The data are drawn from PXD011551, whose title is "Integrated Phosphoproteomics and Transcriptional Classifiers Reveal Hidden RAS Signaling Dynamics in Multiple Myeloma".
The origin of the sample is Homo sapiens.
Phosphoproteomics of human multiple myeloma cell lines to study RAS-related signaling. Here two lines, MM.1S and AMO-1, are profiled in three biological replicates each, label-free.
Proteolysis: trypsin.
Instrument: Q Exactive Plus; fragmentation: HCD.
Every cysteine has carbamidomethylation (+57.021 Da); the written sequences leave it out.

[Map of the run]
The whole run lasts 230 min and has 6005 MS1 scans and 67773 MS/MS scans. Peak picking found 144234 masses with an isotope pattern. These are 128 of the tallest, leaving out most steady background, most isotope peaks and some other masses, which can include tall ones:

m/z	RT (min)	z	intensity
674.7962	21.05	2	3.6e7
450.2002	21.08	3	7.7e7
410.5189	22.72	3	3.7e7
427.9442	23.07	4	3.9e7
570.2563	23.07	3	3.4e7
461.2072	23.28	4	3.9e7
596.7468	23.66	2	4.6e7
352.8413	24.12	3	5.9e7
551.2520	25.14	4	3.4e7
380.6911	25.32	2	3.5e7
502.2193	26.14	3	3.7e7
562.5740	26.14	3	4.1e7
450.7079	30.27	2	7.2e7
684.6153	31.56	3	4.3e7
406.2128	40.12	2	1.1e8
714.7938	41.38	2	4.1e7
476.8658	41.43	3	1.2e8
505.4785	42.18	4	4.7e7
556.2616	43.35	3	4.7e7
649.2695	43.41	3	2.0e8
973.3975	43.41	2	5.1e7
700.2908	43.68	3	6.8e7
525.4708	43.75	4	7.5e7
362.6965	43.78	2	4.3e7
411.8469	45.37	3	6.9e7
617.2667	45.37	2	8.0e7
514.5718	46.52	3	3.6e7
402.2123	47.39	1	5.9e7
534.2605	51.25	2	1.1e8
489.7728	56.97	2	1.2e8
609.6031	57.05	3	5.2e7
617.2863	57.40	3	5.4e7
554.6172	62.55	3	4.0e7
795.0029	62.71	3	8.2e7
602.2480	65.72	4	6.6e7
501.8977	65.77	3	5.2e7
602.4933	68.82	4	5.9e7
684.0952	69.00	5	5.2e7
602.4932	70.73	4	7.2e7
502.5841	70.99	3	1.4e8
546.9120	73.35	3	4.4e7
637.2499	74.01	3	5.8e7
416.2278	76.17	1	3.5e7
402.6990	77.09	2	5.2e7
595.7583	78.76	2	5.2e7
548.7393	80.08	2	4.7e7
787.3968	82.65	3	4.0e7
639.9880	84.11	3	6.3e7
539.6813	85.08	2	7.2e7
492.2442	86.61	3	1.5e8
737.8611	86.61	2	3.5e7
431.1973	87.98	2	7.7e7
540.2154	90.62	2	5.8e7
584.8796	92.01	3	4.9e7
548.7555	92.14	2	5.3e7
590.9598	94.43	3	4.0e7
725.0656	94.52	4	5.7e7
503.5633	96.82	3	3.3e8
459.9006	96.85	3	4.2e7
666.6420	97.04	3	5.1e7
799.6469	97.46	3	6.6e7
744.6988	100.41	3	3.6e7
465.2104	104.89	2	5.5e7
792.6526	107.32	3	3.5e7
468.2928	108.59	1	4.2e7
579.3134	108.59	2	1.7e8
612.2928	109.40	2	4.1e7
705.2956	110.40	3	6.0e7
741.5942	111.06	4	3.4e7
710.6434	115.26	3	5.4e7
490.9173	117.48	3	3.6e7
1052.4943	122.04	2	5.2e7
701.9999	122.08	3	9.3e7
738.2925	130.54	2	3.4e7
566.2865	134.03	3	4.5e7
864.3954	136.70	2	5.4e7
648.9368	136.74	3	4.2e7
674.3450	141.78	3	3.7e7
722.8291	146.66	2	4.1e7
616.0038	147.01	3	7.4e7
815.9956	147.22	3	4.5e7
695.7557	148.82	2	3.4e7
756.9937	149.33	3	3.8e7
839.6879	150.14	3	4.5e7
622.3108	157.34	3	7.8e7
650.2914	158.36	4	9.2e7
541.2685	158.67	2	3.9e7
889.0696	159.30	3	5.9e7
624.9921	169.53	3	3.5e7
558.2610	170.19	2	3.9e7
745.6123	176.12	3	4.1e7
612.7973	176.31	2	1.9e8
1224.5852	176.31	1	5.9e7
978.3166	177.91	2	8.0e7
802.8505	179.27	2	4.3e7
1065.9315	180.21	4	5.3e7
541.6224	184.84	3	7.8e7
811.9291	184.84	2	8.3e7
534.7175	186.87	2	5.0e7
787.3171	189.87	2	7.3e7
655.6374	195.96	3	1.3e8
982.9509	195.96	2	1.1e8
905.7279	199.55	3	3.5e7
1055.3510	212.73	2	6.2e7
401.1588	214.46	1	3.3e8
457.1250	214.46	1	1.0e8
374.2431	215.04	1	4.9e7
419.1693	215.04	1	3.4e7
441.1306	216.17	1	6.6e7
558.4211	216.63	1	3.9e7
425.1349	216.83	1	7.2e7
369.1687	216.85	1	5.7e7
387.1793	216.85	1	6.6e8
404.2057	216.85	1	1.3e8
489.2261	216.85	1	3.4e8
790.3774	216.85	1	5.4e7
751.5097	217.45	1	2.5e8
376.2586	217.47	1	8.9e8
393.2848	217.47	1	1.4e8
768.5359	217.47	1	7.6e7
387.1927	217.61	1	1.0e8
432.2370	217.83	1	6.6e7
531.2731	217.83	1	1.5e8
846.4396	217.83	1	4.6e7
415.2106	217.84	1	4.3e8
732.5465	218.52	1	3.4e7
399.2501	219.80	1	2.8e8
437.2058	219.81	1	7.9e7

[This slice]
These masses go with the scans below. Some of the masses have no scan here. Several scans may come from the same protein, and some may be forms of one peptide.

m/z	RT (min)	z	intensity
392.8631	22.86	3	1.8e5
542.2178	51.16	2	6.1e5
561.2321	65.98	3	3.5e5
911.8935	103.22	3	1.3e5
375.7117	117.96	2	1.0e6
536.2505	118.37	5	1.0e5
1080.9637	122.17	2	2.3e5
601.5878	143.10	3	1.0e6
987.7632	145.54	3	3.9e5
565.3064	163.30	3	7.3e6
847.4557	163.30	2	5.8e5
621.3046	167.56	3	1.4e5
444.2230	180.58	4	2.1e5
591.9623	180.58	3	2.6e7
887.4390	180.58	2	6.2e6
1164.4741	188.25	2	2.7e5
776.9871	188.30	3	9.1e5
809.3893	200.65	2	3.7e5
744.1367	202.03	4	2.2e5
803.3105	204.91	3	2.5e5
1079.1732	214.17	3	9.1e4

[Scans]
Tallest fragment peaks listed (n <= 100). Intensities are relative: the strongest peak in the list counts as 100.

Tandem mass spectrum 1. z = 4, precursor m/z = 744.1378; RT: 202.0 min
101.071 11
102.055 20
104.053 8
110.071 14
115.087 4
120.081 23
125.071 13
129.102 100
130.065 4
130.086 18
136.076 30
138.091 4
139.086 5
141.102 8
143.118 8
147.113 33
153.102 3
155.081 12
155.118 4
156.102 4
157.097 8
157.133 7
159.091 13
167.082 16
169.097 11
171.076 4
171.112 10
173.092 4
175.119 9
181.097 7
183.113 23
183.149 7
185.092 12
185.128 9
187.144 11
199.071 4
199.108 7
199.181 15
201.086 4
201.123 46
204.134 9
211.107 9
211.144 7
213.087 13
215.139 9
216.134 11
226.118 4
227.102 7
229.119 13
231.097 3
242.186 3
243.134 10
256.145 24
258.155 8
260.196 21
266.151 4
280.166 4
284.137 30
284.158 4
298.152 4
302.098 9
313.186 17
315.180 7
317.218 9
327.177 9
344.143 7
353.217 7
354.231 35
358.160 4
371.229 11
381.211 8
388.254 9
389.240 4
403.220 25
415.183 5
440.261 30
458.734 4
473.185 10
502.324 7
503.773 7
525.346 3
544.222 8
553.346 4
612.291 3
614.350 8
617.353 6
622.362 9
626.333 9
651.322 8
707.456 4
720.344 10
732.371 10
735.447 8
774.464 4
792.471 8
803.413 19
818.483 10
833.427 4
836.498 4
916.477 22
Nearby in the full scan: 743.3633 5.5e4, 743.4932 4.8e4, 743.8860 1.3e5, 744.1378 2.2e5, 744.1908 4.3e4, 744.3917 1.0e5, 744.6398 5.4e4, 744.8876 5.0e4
Putative peptide: RTS[Phospho]IIS[Phospho]LTPWKPSKSTLLADDLEIK selected as M+1 [50%]; or RTS[Phospho]IISLT[Phospho]PWKPSKSTLLADDLEIK selected as M+1 [35%]
These differ only in where the modification sits.
Protein: Protein EVI2B (EVI2B, P34910)
Peaks accounted for under the best match: 102.055: imm. E, 129.102: y(1)-18, 130.086: y(1)-17, 147.113: y(1), 159.091: imm. W, 242.186: y(2)-18, 258.155: b(2), 260.196: y(2), 327.177: b(3)-98, 371.229: y(3)-18, 389.240: y(3), 440.261: b(4)-98, 502.324: y(4), 553.346: b(5)-98, 617.353: y(5), 651.322: b(5), 720.344: b(6)-98, 732.371: y(6), 803.413: y(7), 833.427: b(7)-98

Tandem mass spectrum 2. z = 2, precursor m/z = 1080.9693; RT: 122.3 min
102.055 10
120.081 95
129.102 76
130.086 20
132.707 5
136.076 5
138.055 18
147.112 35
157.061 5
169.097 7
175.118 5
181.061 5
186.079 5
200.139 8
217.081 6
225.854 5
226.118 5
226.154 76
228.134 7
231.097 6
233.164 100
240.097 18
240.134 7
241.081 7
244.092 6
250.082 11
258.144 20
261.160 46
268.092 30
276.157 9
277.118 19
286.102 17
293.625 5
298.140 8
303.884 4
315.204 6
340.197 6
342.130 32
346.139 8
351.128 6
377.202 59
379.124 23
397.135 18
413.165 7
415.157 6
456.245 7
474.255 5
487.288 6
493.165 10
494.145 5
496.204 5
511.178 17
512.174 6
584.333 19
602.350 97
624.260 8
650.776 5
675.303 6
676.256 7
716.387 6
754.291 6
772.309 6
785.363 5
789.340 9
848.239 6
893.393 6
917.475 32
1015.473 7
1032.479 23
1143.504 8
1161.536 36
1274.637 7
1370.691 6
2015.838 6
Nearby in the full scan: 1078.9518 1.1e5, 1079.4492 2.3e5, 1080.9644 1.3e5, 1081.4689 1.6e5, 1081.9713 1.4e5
Putative peptide: LFESS[Phospho]ENIEDSNNPKTEK [60%]; or LFES[Phospho]SENIEDSNNPKTEK [40%]
These differ only in where the modification sits.
Protein: Protein EVI2B (EVI2B, P34910)
Peaks accounted for under the best match: 102.055: imm. E, 120.081: imm. F, 129.102: y(1)-18, 130.086: y(1)-17, 147.112: y(1), 200.139: internal NI-28, 217.081: internal ES, 226.154: internal PK, 228.134: internal NI, 231.097: internal TE, 233.164: a(2), 244.092: internal EN, 258.144: y(2)-18, 261.160: b(2), 276.157: y(2), 277.118: internal FE, 340.197: internal NPK, 377.202: y(3), 456.245: internal PKTE, 487.288: y(4)-18, 584.333: y(5)-18, 602.350: y(5), 675.303: b(6)-98, 716.387: y(6), 789.340: b(7)-98, 917.475: y(8), 1015.473: y(9)-17, 1032.479: y(9), 1161.536: y(10), 1274.637: y(11)

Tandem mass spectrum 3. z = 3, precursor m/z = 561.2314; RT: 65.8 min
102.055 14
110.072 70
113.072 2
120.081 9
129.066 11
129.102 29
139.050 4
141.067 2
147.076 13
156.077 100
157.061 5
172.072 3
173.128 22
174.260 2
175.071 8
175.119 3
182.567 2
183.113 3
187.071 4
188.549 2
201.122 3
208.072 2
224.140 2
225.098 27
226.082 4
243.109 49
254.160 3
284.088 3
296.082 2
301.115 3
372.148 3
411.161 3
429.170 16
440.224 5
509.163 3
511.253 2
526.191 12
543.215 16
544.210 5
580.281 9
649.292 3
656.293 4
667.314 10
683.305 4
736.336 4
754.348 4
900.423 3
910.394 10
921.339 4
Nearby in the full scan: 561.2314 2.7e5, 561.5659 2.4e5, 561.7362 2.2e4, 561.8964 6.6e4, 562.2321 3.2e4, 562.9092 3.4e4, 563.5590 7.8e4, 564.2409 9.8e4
Putative peptide: SSS[Phospho]PRGEASSLNGESH [75%]; or SS[Phospho]SPRGEASSLNGESH [10%]; or S[Phospho]SSPRGEASSLNGESH [10%]
These differ only in where the modification sits.
Protein: YY1-associated factor 2 (YAF2, Q8IY57)
Peaks accounted for under the best match: 102.055: imm. E, 110.072: imm. H, 147.076: a(2), 156.077: y(1), 157.061: b(2)-18, 172.072: internal NG, 173.128: internal SL-28, 175.071: b(2), 183.113: internal SL-18, 187.071: internal GE, 201.122: internal SL, 225.098: y(2)-18, 243.109: y(2), 254.160: internal PR, 301.115: internal NGE, 372.148: y(3), 411.161: y(4)-18, 429.170: y(4), 440.224: internal PRGE, 526.191: y(5)-17, 543.215: y(5), 656.293: y(6), 683.305: b(7)-98, 754.348: b(8)-98, 921.339: b(9)-18

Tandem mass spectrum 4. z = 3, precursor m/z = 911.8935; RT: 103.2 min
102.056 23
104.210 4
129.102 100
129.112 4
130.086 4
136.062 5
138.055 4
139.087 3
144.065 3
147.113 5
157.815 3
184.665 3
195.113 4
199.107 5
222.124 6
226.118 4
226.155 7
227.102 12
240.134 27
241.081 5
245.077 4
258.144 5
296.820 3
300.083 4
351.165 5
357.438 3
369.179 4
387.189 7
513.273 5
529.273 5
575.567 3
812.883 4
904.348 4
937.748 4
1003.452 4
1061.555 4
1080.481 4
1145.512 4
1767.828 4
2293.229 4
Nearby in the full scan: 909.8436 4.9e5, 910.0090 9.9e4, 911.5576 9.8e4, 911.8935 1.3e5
Putative peptide: not identified

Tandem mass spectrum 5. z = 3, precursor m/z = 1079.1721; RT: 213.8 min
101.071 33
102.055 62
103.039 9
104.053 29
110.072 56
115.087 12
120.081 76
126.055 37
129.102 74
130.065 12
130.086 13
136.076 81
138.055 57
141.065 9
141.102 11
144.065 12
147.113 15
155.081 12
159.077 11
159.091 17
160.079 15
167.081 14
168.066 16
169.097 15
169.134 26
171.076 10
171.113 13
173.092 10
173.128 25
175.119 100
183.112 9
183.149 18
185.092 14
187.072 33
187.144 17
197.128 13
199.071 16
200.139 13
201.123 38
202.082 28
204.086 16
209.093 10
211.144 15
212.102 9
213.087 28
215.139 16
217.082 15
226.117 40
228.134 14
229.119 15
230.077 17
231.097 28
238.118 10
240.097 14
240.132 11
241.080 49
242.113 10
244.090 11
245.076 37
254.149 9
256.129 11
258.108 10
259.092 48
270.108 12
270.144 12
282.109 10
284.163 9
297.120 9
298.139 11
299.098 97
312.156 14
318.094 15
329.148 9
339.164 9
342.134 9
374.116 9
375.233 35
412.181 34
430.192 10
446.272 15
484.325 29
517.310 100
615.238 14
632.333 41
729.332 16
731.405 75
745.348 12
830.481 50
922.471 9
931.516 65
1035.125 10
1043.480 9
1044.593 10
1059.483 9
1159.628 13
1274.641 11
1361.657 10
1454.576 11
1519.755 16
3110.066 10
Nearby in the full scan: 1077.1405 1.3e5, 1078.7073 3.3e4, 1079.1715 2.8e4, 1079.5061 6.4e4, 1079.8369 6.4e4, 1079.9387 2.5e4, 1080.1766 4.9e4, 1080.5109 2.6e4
Putative peptide: NDS[Phospho]LYGISNIDTTIEGTSDDLTVVDAASLR [60%]; or NDSLYGIS[Phospho]NIDTTIEGTSDDLTVVDAASLR [20%]; or NDSLY[Phospho]GISNIDTTIEGTSDDLTVVDAASLR [10%]
These differ only in where the modification sits.
Protein: a variant or close relative of Mitochondrial fission factor (MFF, Q9GZY8)
Peaks accounted for under the best match: 102.055: imm. E, 136.076: imm. Y, 175.119: y(1), 202.082: a(2), 230.077: b(2), 258.108: internal DAA, 299.098: b(3)-98, 318.094: internal SDD, 375.233: y(3), 412.181: b(4)-98, 430.192: internal SNID, 446.272: y(4), 517.310: y(5), 632.333: y(6), 731.405: y(7), 745.348: b(7)-98, 830.481: y(8), 931.516: y(9), 1044.593: y(10), 1159.628: y(11), 1274.641: y(12), 1519.755: y(15)

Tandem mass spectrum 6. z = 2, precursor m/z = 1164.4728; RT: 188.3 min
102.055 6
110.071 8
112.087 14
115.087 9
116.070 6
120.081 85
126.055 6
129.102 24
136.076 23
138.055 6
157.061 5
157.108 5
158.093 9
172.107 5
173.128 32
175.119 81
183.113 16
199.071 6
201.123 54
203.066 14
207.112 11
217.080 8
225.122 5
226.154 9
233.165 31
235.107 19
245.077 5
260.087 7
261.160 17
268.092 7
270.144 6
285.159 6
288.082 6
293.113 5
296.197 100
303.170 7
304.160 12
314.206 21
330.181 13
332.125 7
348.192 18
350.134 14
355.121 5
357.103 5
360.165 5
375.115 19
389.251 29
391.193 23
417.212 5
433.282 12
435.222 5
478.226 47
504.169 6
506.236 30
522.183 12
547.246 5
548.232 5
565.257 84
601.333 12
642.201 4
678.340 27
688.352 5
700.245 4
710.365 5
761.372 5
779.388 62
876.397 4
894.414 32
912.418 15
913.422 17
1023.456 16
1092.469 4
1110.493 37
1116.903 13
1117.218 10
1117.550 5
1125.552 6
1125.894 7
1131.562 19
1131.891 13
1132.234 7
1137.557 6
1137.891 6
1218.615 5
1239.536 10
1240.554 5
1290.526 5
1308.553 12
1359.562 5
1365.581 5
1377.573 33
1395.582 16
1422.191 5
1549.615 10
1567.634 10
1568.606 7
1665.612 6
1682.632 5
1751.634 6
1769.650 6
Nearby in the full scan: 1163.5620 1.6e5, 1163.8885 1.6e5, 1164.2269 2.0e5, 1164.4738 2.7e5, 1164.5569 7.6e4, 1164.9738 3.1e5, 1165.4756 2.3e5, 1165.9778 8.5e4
Putative peptide: LSLFSDGDSS[Phospho]ESEDTLSSSER [75%]; or LSLFSDGDS[Phospho]SESEDTLSSSER [25%]
These differ only in where the modification sits.
Protein: Serine/threonine-protein kinase VRK3 (VRK3, Q8IV63)
Peaks accounted for under the best match: 102.055: imm. E, 112.087: imm. R-17, 120.081: imm. F, 157.108: y(1)-18, 158.093: y(1)-17, 173.128: a(2), 175.119: y(1), 183.113: b(2)-18, 199.071: internal ES-18, 201.123: b(2), 203.066: internal SD, 207.112: internal FS-28, 217.080: internal ES, 233.165: internal LF-28, 235.107: internal FS, 245.077: internal ED, 260.087: internal SDG, 261.160: internal LF, 288.082: internal DGD, 296.197: b(3)-18, 304.160: y(2), 314.206: b(3), 330.181: internal SLF-18, 332.125: internal FSD-18, 348.192: internal SLF, 350.134: internal FSD, 375.115: internal SDGD, 391.193: y(3), 435.222: internal SLFS, 478.226: y(4), 547.246: y(5)-18, 548.232: y(5)-17, 565.257: y(5), 678.340: y(6), 761.372: y(7)-18, 779.388: y(7), 876.397: y(8)-18, 894.414: y(8), 1023.456: y(9), 1092.469: y(10)-18, 1110.493: y(10), 1239.536: y(11), 1308.553: y(12)-98, 1395.582: y(13)-98, 1567.634: y(15)-98, 1665.612: y(15)

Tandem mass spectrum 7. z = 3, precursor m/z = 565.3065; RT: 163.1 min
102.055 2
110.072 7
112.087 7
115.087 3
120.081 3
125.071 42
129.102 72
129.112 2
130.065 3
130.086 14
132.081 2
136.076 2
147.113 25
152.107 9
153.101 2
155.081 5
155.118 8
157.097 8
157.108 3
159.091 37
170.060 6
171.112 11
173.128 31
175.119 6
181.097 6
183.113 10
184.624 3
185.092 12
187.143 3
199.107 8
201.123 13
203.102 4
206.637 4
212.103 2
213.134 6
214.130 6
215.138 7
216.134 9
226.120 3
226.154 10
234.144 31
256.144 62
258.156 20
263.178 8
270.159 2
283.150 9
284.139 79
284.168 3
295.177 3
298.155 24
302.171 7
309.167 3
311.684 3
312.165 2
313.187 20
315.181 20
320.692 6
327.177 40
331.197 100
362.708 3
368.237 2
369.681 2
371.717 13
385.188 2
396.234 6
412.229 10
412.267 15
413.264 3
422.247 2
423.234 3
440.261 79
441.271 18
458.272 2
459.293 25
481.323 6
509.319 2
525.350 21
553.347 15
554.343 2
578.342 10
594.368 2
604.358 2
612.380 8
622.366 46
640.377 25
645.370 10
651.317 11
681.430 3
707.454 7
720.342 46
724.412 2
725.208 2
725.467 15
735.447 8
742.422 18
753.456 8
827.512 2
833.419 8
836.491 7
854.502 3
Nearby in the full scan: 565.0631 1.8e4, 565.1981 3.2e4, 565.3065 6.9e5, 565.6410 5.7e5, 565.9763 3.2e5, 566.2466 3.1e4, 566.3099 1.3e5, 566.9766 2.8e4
Putative peptide: RTS[Phospho]IISLTPWKPSK [95%]
Protein: Protein EVI2B (EVI2B, P34910)
Peaks accounted for: 112.087: imm. R-17, 129.102: y(1)-18, 129.112: a(1), 130.086: y(1)-17, 147.113: y(1), 157.097: y(3)-18^2, 159.091: imm. W, 171.112: internal TP-28, 173.128: internal IS-28, 181.097: internal TP-18, 183.113: internal IS-18, 185.092: internal PS, 187.143: internal LT-28, 199.107: internal TP, 201.123: internal IS, 215.138: internal LT, 216.134: y(2)-18, 226.154: internal KP, 234.144: y(2), 256.144: internal PW-28, 258.156: b(2), 284.139: internal PW, 302.171: internal SLT, 313.187: y(3)-18, 315.181: internal WK, 320.692: b(6)-98^2, 327.177: b(3)-98, 331.197: y(3), 362.708: y(6)-18^2, 369.681: b(6)^2, 371.717: y(6)^2, 385.188: internal TPW, 440.261: b(4)-98, 459.293: y(4), 553.347: b(5)-98, 640.377: b(6)-98, 645.370: y(5), 651.317: b(5), 720.342: b(6)-18, 724.412: y(6)-18, 742.422: y(6), 753.456: b(7)-98, 833.419: b(7)-18, 854.502: b(8)-98

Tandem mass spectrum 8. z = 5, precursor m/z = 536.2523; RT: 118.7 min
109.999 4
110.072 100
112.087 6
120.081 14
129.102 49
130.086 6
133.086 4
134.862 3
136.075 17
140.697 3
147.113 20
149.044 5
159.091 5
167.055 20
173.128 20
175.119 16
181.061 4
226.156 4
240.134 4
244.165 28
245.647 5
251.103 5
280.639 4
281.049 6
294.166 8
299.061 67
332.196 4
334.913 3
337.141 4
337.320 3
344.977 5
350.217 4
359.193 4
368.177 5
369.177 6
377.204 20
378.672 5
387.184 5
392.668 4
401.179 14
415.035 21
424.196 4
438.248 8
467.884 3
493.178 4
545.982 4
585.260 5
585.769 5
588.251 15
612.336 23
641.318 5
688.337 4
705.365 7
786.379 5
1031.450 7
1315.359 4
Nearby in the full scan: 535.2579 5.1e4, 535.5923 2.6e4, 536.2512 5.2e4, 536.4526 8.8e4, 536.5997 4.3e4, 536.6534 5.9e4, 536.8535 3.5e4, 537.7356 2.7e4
Putative peptide: KQDEYHMVHLVCTSRT[Phospho]PPSSPK [55%]; or KQDEYHMVHLVCTS[Phospho]RTPPSSPK [20%]; or KQDEYHMVHLVCT[Phospho]SRTPPSSPK [10%]
These differ only in where the modification sits.
Protein: Homocysteine-responsive endoplasmic reticulum-resident ubiquitin-like domain member 2 protein (HERPUD2, Q9BSE4)
Peaks accounted for under the best match: 110.072: imm. H, 112.087: imm. R-17, 120.081: b(2)-18^2, 129.102: y(1)-18, 130.086: y(1)-17, 136.075: imm. Y, 147.113: y(1), 226.156: y(2)-18, 240.134: b(2)-17, 244.165: y(2), 350.217: internal VHL, 368.177: internal HMV, 369.177: internal PPSS, 392.668: b(6)-17^2, 401.179: b(6)^2, 612.336: y(6), 1031.450: b(8)

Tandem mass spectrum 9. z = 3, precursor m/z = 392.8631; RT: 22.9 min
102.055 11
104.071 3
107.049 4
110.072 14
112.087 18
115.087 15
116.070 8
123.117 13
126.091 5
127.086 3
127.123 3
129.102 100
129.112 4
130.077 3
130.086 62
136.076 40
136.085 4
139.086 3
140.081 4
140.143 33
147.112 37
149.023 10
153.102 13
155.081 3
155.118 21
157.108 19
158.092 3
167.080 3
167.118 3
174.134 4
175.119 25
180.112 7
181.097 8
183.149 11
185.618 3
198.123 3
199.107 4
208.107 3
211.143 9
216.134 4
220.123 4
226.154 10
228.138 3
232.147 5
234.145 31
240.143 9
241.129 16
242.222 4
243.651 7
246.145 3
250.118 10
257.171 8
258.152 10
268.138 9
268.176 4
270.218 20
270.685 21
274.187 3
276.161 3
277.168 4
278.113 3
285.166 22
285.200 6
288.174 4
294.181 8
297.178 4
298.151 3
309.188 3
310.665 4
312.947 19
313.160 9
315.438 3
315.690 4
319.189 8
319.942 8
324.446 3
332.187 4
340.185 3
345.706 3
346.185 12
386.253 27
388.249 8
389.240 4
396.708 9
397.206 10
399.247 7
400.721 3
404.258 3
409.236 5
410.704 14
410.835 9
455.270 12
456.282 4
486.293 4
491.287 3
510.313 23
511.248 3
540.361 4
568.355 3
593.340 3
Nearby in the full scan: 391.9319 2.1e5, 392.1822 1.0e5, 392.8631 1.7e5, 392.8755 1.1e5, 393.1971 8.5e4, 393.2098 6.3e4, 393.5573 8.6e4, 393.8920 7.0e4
Putative peptide: TRKS[Phospho]INYSK [98%]
Protein: Lymphoid-specific helicase (HELLS, Q9NRZ9)
Peaks accounted for: 112.087: imm. R-17, 129.102: y(1)-18, 129.112: imm. R, 130.086: y(1)-17, 136.076: imm. Y, 147.112: y(1), 199.107: y(3)^2, 216.134: y(2)-18, 228.138: b(4)-98^2, 234.145: y(2), 240.143: b(2)-18, 241.129: b(2)-17, 258.152: b(2), 386.253: b(3), 397.206: y(3), 455.270: b(4)-98, 511.248: y(4), 568.355: b(5)-98

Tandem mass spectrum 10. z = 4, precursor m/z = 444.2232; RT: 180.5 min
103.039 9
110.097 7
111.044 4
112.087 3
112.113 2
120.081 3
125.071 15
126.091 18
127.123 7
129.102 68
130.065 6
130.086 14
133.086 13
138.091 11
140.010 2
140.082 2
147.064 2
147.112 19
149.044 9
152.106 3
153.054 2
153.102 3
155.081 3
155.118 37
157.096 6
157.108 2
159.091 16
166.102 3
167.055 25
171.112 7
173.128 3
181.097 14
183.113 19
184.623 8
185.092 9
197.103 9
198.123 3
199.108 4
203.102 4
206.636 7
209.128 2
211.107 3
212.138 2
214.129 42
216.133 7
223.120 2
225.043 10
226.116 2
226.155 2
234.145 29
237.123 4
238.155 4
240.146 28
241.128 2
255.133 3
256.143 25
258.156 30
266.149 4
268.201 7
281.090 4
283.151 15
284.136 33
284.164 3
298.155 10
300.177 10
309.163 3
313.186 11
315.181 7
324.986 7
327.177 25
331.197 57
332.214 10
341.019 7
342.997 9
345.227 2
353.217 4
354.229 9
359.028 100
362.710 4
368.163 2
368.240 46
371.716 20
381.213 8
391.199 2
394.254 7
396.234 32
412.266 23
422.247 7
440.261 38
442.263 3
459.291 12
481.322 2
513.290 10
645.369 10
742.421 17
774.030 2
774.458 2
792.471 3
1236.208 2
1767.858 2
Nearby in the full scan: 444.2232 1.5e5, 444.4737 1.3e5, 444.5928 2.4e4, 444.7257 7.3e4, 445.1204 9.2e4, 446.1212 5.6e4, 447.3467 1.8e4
Against scan 7, this peptide measures about 79.97 Da heavier. The peaks in common include that scan's b(2), y(1), y(2), y(3), y(4), y(5), y(6) and y(6)^2.
Putative peptide: RTS[Phospho]IIS[Phospho]LTPWKPSK [85%]; or RTS[Phospho]IISLT[Phospho]PWKPSK [10%]
These differ only in where the modification sits.
Protein: Protein EVI2B (EVI2B, P34910)
Peaks accounted for under the best match: 112.087: imm. R-17, 129.102: y(1)-18, 130.086: y(1)-17, 147.112: y(1), 157.096: y(3)-18^2, 159.091: imm. W, 166.102: y(3)^2, 216.133: y(2)-18, 234.145: y(2), 240.146: b(2)-18, 241.128: b(2)-17, 258.156: b(2), 313.186: y(3)-18, 327.177: b(3)-98, 331.197: y(3), 362.710: y(6)-18^2, 371.716: y(6)^2, 440.261: b(4)-98, 442.263: y(4)-17, 459.291: y(4), 513.290: y(9)-98^2, 645.369: y(5), 742.421: y(6)

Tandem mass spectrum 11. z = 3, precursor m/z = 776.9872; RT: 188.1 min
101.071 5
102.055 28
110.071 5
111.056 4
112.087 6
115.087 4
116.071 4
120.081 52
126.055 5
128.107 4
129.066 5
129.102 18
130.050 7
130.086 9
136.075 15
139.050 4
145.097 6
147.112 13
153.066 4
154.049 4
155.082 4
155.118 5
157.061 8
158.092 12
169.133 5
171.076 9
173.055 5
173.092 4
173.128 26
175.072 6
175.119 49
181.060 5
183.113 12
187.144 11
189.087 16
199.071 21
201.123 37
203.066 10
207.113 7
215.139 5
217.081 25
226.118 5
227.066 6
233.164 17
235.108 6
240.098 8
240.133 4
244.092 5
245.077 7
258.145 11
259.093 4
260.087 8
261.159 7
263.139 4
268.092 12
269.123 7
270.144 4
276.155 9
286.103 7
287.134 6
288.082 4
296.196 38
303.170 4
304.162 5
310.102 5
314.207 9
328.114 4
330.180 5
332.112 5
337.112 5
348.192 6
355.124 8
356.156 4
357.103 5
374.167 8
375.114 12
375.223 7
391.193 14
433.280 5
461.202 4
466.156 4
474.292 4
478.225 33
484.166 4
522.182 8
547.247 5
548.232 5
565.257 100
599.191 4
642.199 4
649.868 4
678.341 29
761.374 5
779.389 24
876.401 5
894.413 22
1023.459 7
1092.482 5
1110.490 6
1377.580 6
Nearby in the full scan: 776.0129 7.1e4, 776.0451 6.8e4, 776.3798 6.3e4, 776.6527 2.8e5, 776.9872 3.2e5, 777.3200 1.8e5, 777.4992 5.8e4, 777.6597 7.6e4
Putative peptide: LSLFSDGDS[Phospho]SESEDTLSSSER selected as M+1 [35%]; or LSLFSDGDSS[Phospho]ESEDTLSSSER selected as M+1 [35%]; or LSLFS[Phospho]DGDSSESEDTLSSSER selected as M+1 [15%]; or LSLFSDGDSSES[Phospho]EDTLSSSER selected as M+1 [10%]
These differ only in where the modification sits.
Protein: Serine/threonine-protein kinase VRK3 (VRK3, Q8IV63)
Peaks accounted for under the best match: 102.055: imm. E, 112.087: imm. R-17, 120.081: imm. F, 157.061: internal SS-18, 158.092: y(1)-17, 173.055: internal DG, 173.128: a(2), 175.072: internal SS, 175.119: y(1), 183.113: b(2)-18, 187.144: internal TL-28, 189.087: internal SE-28, 199.071: internal SE-18, 201.123: b(2), 203.066: internal SD, 207.113: internal FS-28, 215.139: internal TL, 217.081: internal SE, 227.066: internal ED-18, 233.164: internal LF-28, 235.108: internal FS, 245.077: internal ED, 260.087: internal SDG, 261.159: internal LF, 287.134: y(2)-17, 288.082: internal DGD, 296.196: b(3)-18, 304.162: y(2), 314.207: b(3), 330.180: internal SLF-18, 348.192: internal SLF, 374.167: y(3)-17, 375.114: internal SDGD, 391.193: y(3), 461.202: y(4)-17, 478.225: y(4), 547.247: y(5)-18, 548.232: y(5)-17, 565.257: y(5), 678.341: y(6), 761.374: y(7)-18, 779.389: y(7), 876.401: y(8)-18, 894.413: y(8), 1023.459: y(9), 1092.482: y(10)-18, 1110.490: y(10)

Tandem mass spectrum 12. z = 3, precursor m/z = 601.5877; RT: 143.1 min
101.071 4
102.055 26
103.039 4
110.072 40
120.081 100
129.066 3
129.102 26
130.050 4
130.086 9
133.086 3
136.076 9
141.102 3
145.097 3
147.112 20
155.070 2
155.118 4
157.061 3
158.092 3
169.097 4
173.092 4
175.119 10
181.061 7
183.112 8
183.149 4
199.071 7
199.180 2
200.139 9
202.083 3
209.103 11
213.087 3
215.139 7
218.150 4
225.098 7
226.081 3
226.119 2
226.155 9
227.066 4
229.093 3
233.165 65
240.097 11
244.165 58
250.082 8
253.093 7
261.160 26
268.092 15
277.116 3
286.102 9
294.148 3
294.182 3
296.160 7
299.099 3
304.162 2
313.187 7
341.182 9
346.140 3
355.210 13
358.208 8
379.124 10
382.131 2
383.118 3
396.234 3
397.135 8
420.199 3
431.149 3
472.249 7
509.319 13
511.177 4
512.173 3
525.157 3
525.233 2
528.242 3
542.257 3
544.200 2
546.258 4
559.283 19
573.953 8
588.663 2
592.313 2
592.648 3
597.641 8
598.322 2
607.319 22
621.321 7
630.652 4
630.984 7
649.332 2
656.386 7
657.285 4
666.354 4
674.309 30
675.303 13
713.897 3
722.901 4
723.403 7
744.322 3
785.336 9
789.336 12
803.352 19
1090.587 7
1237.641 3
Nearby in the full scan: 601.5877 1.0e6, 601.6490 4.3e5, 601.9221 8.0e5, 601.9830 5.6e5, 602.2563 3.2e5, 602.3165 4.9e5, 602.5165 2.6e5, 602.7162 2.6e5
Putative peptide: LFESS[Phospho]ENIEDSNNPK [55%]; or LFES[Phospho]SENIEDSNNPK [45%]
These differ only in where the modification sits.
Protein: Protein EVI2B (EVI2B, P34910)
Peaks accounted for under the best match: 102.055: imm. E, 120.081: imm. F, 129.102: y(1)-18, 130.086: y(1)-17, 147.112: y(1), 202.083: internal SN, 226.155: y(2)-18, 229.093: internal NN, 233.165: a(2), 244.165: y(2), 261.160: b(2), 277.116: internal FE, 341.182: y(3)-17, 358.208: y(3), 431.149: internal DSNN, 472.249: y(4), 542.257: y(5)-17, 546.258: b(5)-98, 559.283: y(5), 657.285: y(6)-17, 674.309: y(6), 675.303: b(6)-98, 785.336: y(7)-18, 789.336: b(7)-98, 803.352: y(7)

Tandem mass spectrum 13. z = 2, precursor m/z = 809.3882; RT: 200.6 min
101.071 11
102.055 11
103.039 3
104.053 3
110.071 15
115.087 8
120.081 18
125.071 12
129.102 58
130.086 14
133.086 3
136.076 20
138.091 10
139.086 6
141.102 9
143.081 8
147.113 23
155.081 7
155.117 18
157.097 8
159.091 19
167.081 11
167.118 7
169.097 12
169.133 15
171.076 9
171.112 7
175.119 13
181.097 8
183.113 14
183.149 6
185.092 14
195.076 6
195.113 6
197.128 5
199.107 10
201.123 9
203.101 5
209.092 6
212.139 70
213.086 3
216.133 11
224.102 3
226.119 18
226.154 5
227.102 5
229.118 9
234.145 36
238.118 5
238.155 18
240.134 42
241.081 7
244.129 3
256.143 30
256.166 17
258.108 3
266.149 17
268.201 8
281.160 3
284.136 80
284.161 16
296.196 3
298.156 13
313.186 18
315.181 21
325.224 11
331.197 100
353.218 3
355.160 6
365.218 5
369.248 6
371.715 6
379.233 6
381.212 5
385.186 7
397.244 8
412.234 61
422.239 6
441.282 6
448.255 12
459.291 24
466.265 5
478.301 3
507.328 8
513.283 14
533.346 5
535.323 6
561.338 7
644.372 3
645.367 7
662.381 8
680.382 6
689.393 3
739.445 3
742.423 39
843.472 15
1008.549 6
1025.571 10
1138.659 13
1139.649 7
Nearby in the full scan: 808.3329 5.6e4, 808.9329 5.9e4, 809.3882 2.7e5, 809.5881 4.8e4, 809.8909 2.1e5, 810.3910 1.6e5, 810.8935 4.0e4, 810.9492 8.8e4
Compared with scan 7, the neutral mass is about 76.14 Da lighter. Recurring here: scan 7's y(1), y(2), y(3), y(4), y(5), y(6) and y(6)^2.
Putative peptide: TS[Phospho]IIS[Phospho]LTPWKPSK [80%]; or T[Phospho]SIIS[Phospho]LTPWKPSK [15%]
These differ only in where the modification sits.
Protein: Protein EVI2B (EVI2B, P34910)
Peaks accounted for under the best match: 129.102: y(1)-18, 130.086: y(1)-17, 147.113: y(1), 159.091: imm. W, 171.076: b(2)-98, 216.133: y(2)-18, 234.145: y(2), 284.161: b(3)-98, 313.186: y(3)-18, 331.197: y(3), 371.715: y(6)^2, 385.186: internal TPW, 397.244: b(4)-98, 412.234: internal PWK, 422.239: y(7)^2, 441.282: y(4)-18, 459.291: y(4), 513.283: internal TPWK, 645.367: y(5), 742.423: y(6), 843.472: y(7), 1025.571: y(9)-98, 1138.659: y(10)-98

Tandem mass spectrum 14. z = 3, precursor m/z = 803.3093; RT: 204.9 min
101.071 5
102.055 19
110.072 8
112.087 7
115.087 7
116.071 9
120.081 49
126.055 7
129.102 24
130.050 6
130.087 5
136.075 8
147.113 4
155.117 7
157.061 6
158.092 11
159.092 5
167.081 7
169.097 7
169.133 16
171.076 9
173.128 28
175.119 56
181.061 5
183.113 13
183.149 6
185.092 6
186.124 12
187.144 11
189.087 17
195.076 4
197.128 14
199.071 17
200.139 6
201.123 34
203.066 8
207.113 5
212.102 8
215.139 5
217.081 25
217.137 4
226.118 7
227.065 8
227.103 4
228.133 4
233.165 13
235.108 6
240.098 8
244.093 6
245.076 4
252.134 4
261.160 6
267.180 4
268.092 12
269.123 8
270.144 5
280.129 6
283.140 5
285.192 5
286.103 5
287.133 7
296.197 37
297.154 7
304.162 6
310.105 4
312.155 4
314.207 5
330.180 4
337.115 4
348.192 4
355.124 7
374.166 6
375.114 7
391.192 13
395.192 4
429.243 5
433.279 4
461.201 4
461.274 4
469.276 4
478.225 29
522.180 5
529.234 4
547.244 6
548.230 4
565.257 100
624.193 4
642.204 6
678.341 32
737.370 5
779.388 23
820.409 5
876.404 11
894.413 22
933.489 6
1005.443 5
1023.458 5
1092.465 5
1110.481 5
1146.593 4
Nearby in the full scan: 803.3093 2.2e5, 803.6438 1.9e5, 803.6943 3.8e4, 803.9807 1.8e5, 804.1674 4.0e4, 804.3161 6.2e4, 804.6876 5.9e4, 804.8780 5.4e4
Putative peptide: LSLFSDGDS[Phospho]S[Phospho]ESEDTLSSSER [45%]; or LSLFSDGDS[Phospho]SES[Phospho]EDTLSSSER [15%]; or LSLFSDGDSS[Phospho]ES[Phospho]EDTLSSSER [15%]; or LSLFS[Phospho]DGDS[Phospho]SESEDTLSSSER [10%]
These differ only in where the modification sits.
Protein: Serine/threonine-protein kinase VRK3 (VRK3, Q8IV63)
Peaks accounted for under the best match: 102.055: imm. E, 112.087: imm. R-17, 120.081: imm. F, 158.092: y(1)-17, 173.128: a(2), 175.119: y(1), 183.113: b(2)-18, 187.144: internal TL-28, 189.087: internal ES-28, 197.128: internal TL-18, 199.071: internal ES-18, 201.123: b(2), 203.066: internal SD, 207.113: internal FS-28, 215.139: internal TL, 217.081: internal ES, 227.065: internal ED-18, 233.165: internal LF-28, 235.108: internal FS, 245.076: internal ED, 261.160: internal LF, 287.133: y(2)-17, 296.197: b(3)-18, 304.162: y(2), 314.207: b(3), 330.180: internal SLF-18, 348.192: internal SLF, 374.166: y(3)-17, 375.114: internal SDGD, 391.192: y(3), 433.279: a(4), 461.201: y(4)-17, 461.274: b(4), 478.225: y(4), 547.244: y(5)-18, 548.230: y(5)-17, 565.257: y(5), 678.341: y(6), 779.388: y(7), 876.404: y(8)-18, 894.413: y(8), 1005.443: y(9)-18, 1023.458: y(9), 1110.481: y(10)

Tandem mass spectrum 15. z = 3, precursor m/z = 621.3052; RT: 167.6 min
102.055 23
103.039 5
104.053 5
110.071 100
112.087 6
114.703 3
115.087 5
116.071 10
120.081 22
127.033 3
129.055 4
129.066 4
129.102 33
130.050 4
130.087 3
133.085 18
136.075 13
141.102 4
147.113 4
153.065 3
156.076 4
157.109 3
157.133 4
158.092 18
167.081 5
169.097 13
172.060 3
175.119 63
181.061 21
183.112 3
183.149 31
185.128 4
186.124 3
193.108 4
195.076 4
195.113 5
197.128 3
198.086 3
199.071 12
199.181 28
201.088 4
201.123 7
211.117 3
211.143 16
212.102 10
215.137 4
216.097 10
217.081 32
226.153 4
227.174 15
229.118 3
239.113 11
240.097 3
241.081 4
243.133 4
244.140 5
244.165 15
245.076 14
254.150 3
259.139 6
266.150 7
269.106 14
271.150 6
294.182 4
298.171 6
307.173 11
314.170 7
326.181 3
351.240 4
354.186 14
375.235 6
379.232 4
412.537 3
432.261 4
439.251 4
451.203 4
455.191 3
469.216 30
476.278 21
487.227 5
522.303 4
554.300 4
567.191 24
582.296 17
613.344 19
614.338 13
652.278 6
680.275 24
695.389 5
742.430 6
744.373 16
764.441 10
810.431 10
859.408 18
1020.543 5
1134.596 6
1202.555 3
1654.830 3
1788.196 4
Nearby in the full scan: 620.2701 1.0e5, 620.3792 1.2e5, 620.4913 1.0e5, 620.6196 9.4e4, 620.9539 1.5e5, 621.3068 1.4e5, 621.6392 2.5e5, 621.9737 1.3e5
Putative peptide: RNT[Phospho]DLPLLDMHTVTR [99%]
Protein: GRIP and coiled-coil domain-containing protein 2 (GCC2, Q8IWJ2)
Peaks accounted for: 104.053: imm. M, 110.071: imm. H, 112.087: imm. R-17, 157.109: y(1)-18, 158.092: y(1)-17, 175.119: y(1), 259.139: y(2)-17, 271.150: b(2), 298.171: y(5)-18^2, 307.173: y(5)^2, 354.186: b(3)-98, 375.235: y(3), 439.251: internal DLPL, 469.216: b(4)-98, 476.278: y(4), 567.191: b(4), 582.296: b(5)-98, 613.344: y(5), 652.278: a(5), 680.275: b(5), 744.373: y(6), 859.408: y(7), 1020.543: b(9)-98

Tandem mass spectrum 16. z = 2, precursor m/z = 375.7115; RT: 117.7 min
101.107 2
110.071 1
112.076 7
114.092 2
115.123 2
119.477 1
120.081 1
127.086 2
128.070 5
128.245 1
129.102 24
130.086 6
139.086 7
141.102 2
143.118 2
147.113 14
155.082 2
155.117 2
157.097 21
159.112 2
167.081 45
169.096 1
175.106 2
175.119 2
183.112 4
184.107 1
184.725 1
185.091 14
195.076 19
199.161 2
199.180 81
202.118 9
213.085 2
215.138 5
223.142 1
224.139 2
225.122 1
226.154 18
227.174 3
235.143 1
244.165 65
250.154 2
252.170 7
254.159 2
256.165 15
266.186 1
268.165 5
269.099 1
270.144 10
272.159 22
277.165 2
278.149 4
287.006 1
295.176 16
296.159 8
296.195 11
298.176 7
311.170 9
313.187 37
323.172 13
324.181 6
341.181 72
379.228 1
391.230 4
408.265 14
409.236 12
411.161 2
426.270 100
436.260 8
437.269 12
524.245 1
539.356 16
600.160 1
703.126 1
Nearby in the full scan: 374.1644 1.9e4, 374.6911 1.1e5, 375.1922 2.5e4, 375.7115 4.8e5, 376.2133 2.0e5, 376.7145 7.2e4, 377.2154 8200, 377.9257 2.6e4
Putative peptide: unidentified

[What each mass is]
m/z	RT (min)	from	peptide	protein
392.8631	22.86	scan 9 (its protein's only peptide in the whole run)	TRKS[Phospho]INYSK	HELLS (rests on one peptide)
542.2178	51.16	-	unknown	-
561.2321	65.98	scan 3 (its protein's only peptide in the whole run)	SSS[Phospho]PRGEASSLNGESH (site uncertain)	YAF2 (rests on one peptide)
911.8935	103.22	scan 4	unknown	-
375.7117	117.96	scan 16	unknown	-
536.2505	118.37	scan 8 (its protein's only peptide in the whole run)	KQDEYHMVHLVCTSRT[Phospho]PPSSPK (site uncertain)	HERPUD2 (rests on one peptide)
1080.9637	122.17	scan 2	LFESS[Phospho]ENIEDSNNPKTEK (site uncertain)	EVI2B
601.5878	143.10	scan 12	LFESS[Phospho]ENIEDSNNPK (site uncertain)	EVI2B
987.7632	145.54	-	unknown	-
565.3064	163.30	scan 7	RTS[Phospho]IISLTPWKPSK	EVI2B
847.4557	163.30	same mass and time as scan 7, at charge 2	RTS[Phospho]IISLTPWKPSK	EVI2B
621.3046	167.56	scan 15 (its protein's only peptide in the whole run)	RNT[Phospho]DLPLLDMHTVTR	GCC2 (rests on one peptide)
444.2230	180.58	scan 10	RTS[Phospho]IIS[Phospho]LTPWKPSK (site uncertain)	EVI2B
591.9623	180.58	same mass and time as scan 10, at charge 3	RTS[Phospho]IIS[Phospho]LTPWKPSK (site uncertain)	EVI2B
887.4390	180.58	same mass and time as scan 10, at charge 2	RTS[Phospho]IIS[Phospho]LTPWKPSK (site uncertain)	EVI2B
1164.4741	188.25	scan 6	LSLFSDGDSS[Phospho]ESEDTLSSSER (site uncertain)	VRK3
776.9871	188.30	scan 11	LSLFSDGDS[Phospho]SESEDTLSSSER selected as M+1 (site uncertain)	VRK3
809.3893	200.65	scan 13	TS[Phospho]IIS[Phospho]LTPWKPSK (site uncertain)	EVI2B
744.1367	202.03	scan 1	RTS[Phospho]IIS[Phospho]LTPWKPSKSTLLADDLEIK selected as M+1 (site uncertain)	EVI2B
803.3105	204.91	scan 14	LSLFSDGDS[Phospho]S[Phospho]ESEDTLSSSER (site uncertain)	VRK3
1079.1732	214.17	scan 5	NDS[Phospho]LYGISNIDTTIEGTSDDLTVVDAASLR (site uncertain)	a variant or close relative of MFF

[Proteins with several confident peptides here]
- Scans 1, 2, 7, 10, 12 and 13: 5 peptides of Protein EVI2B (EVI2B, P34910). These scans cover residues 266-308 of its 448 residues.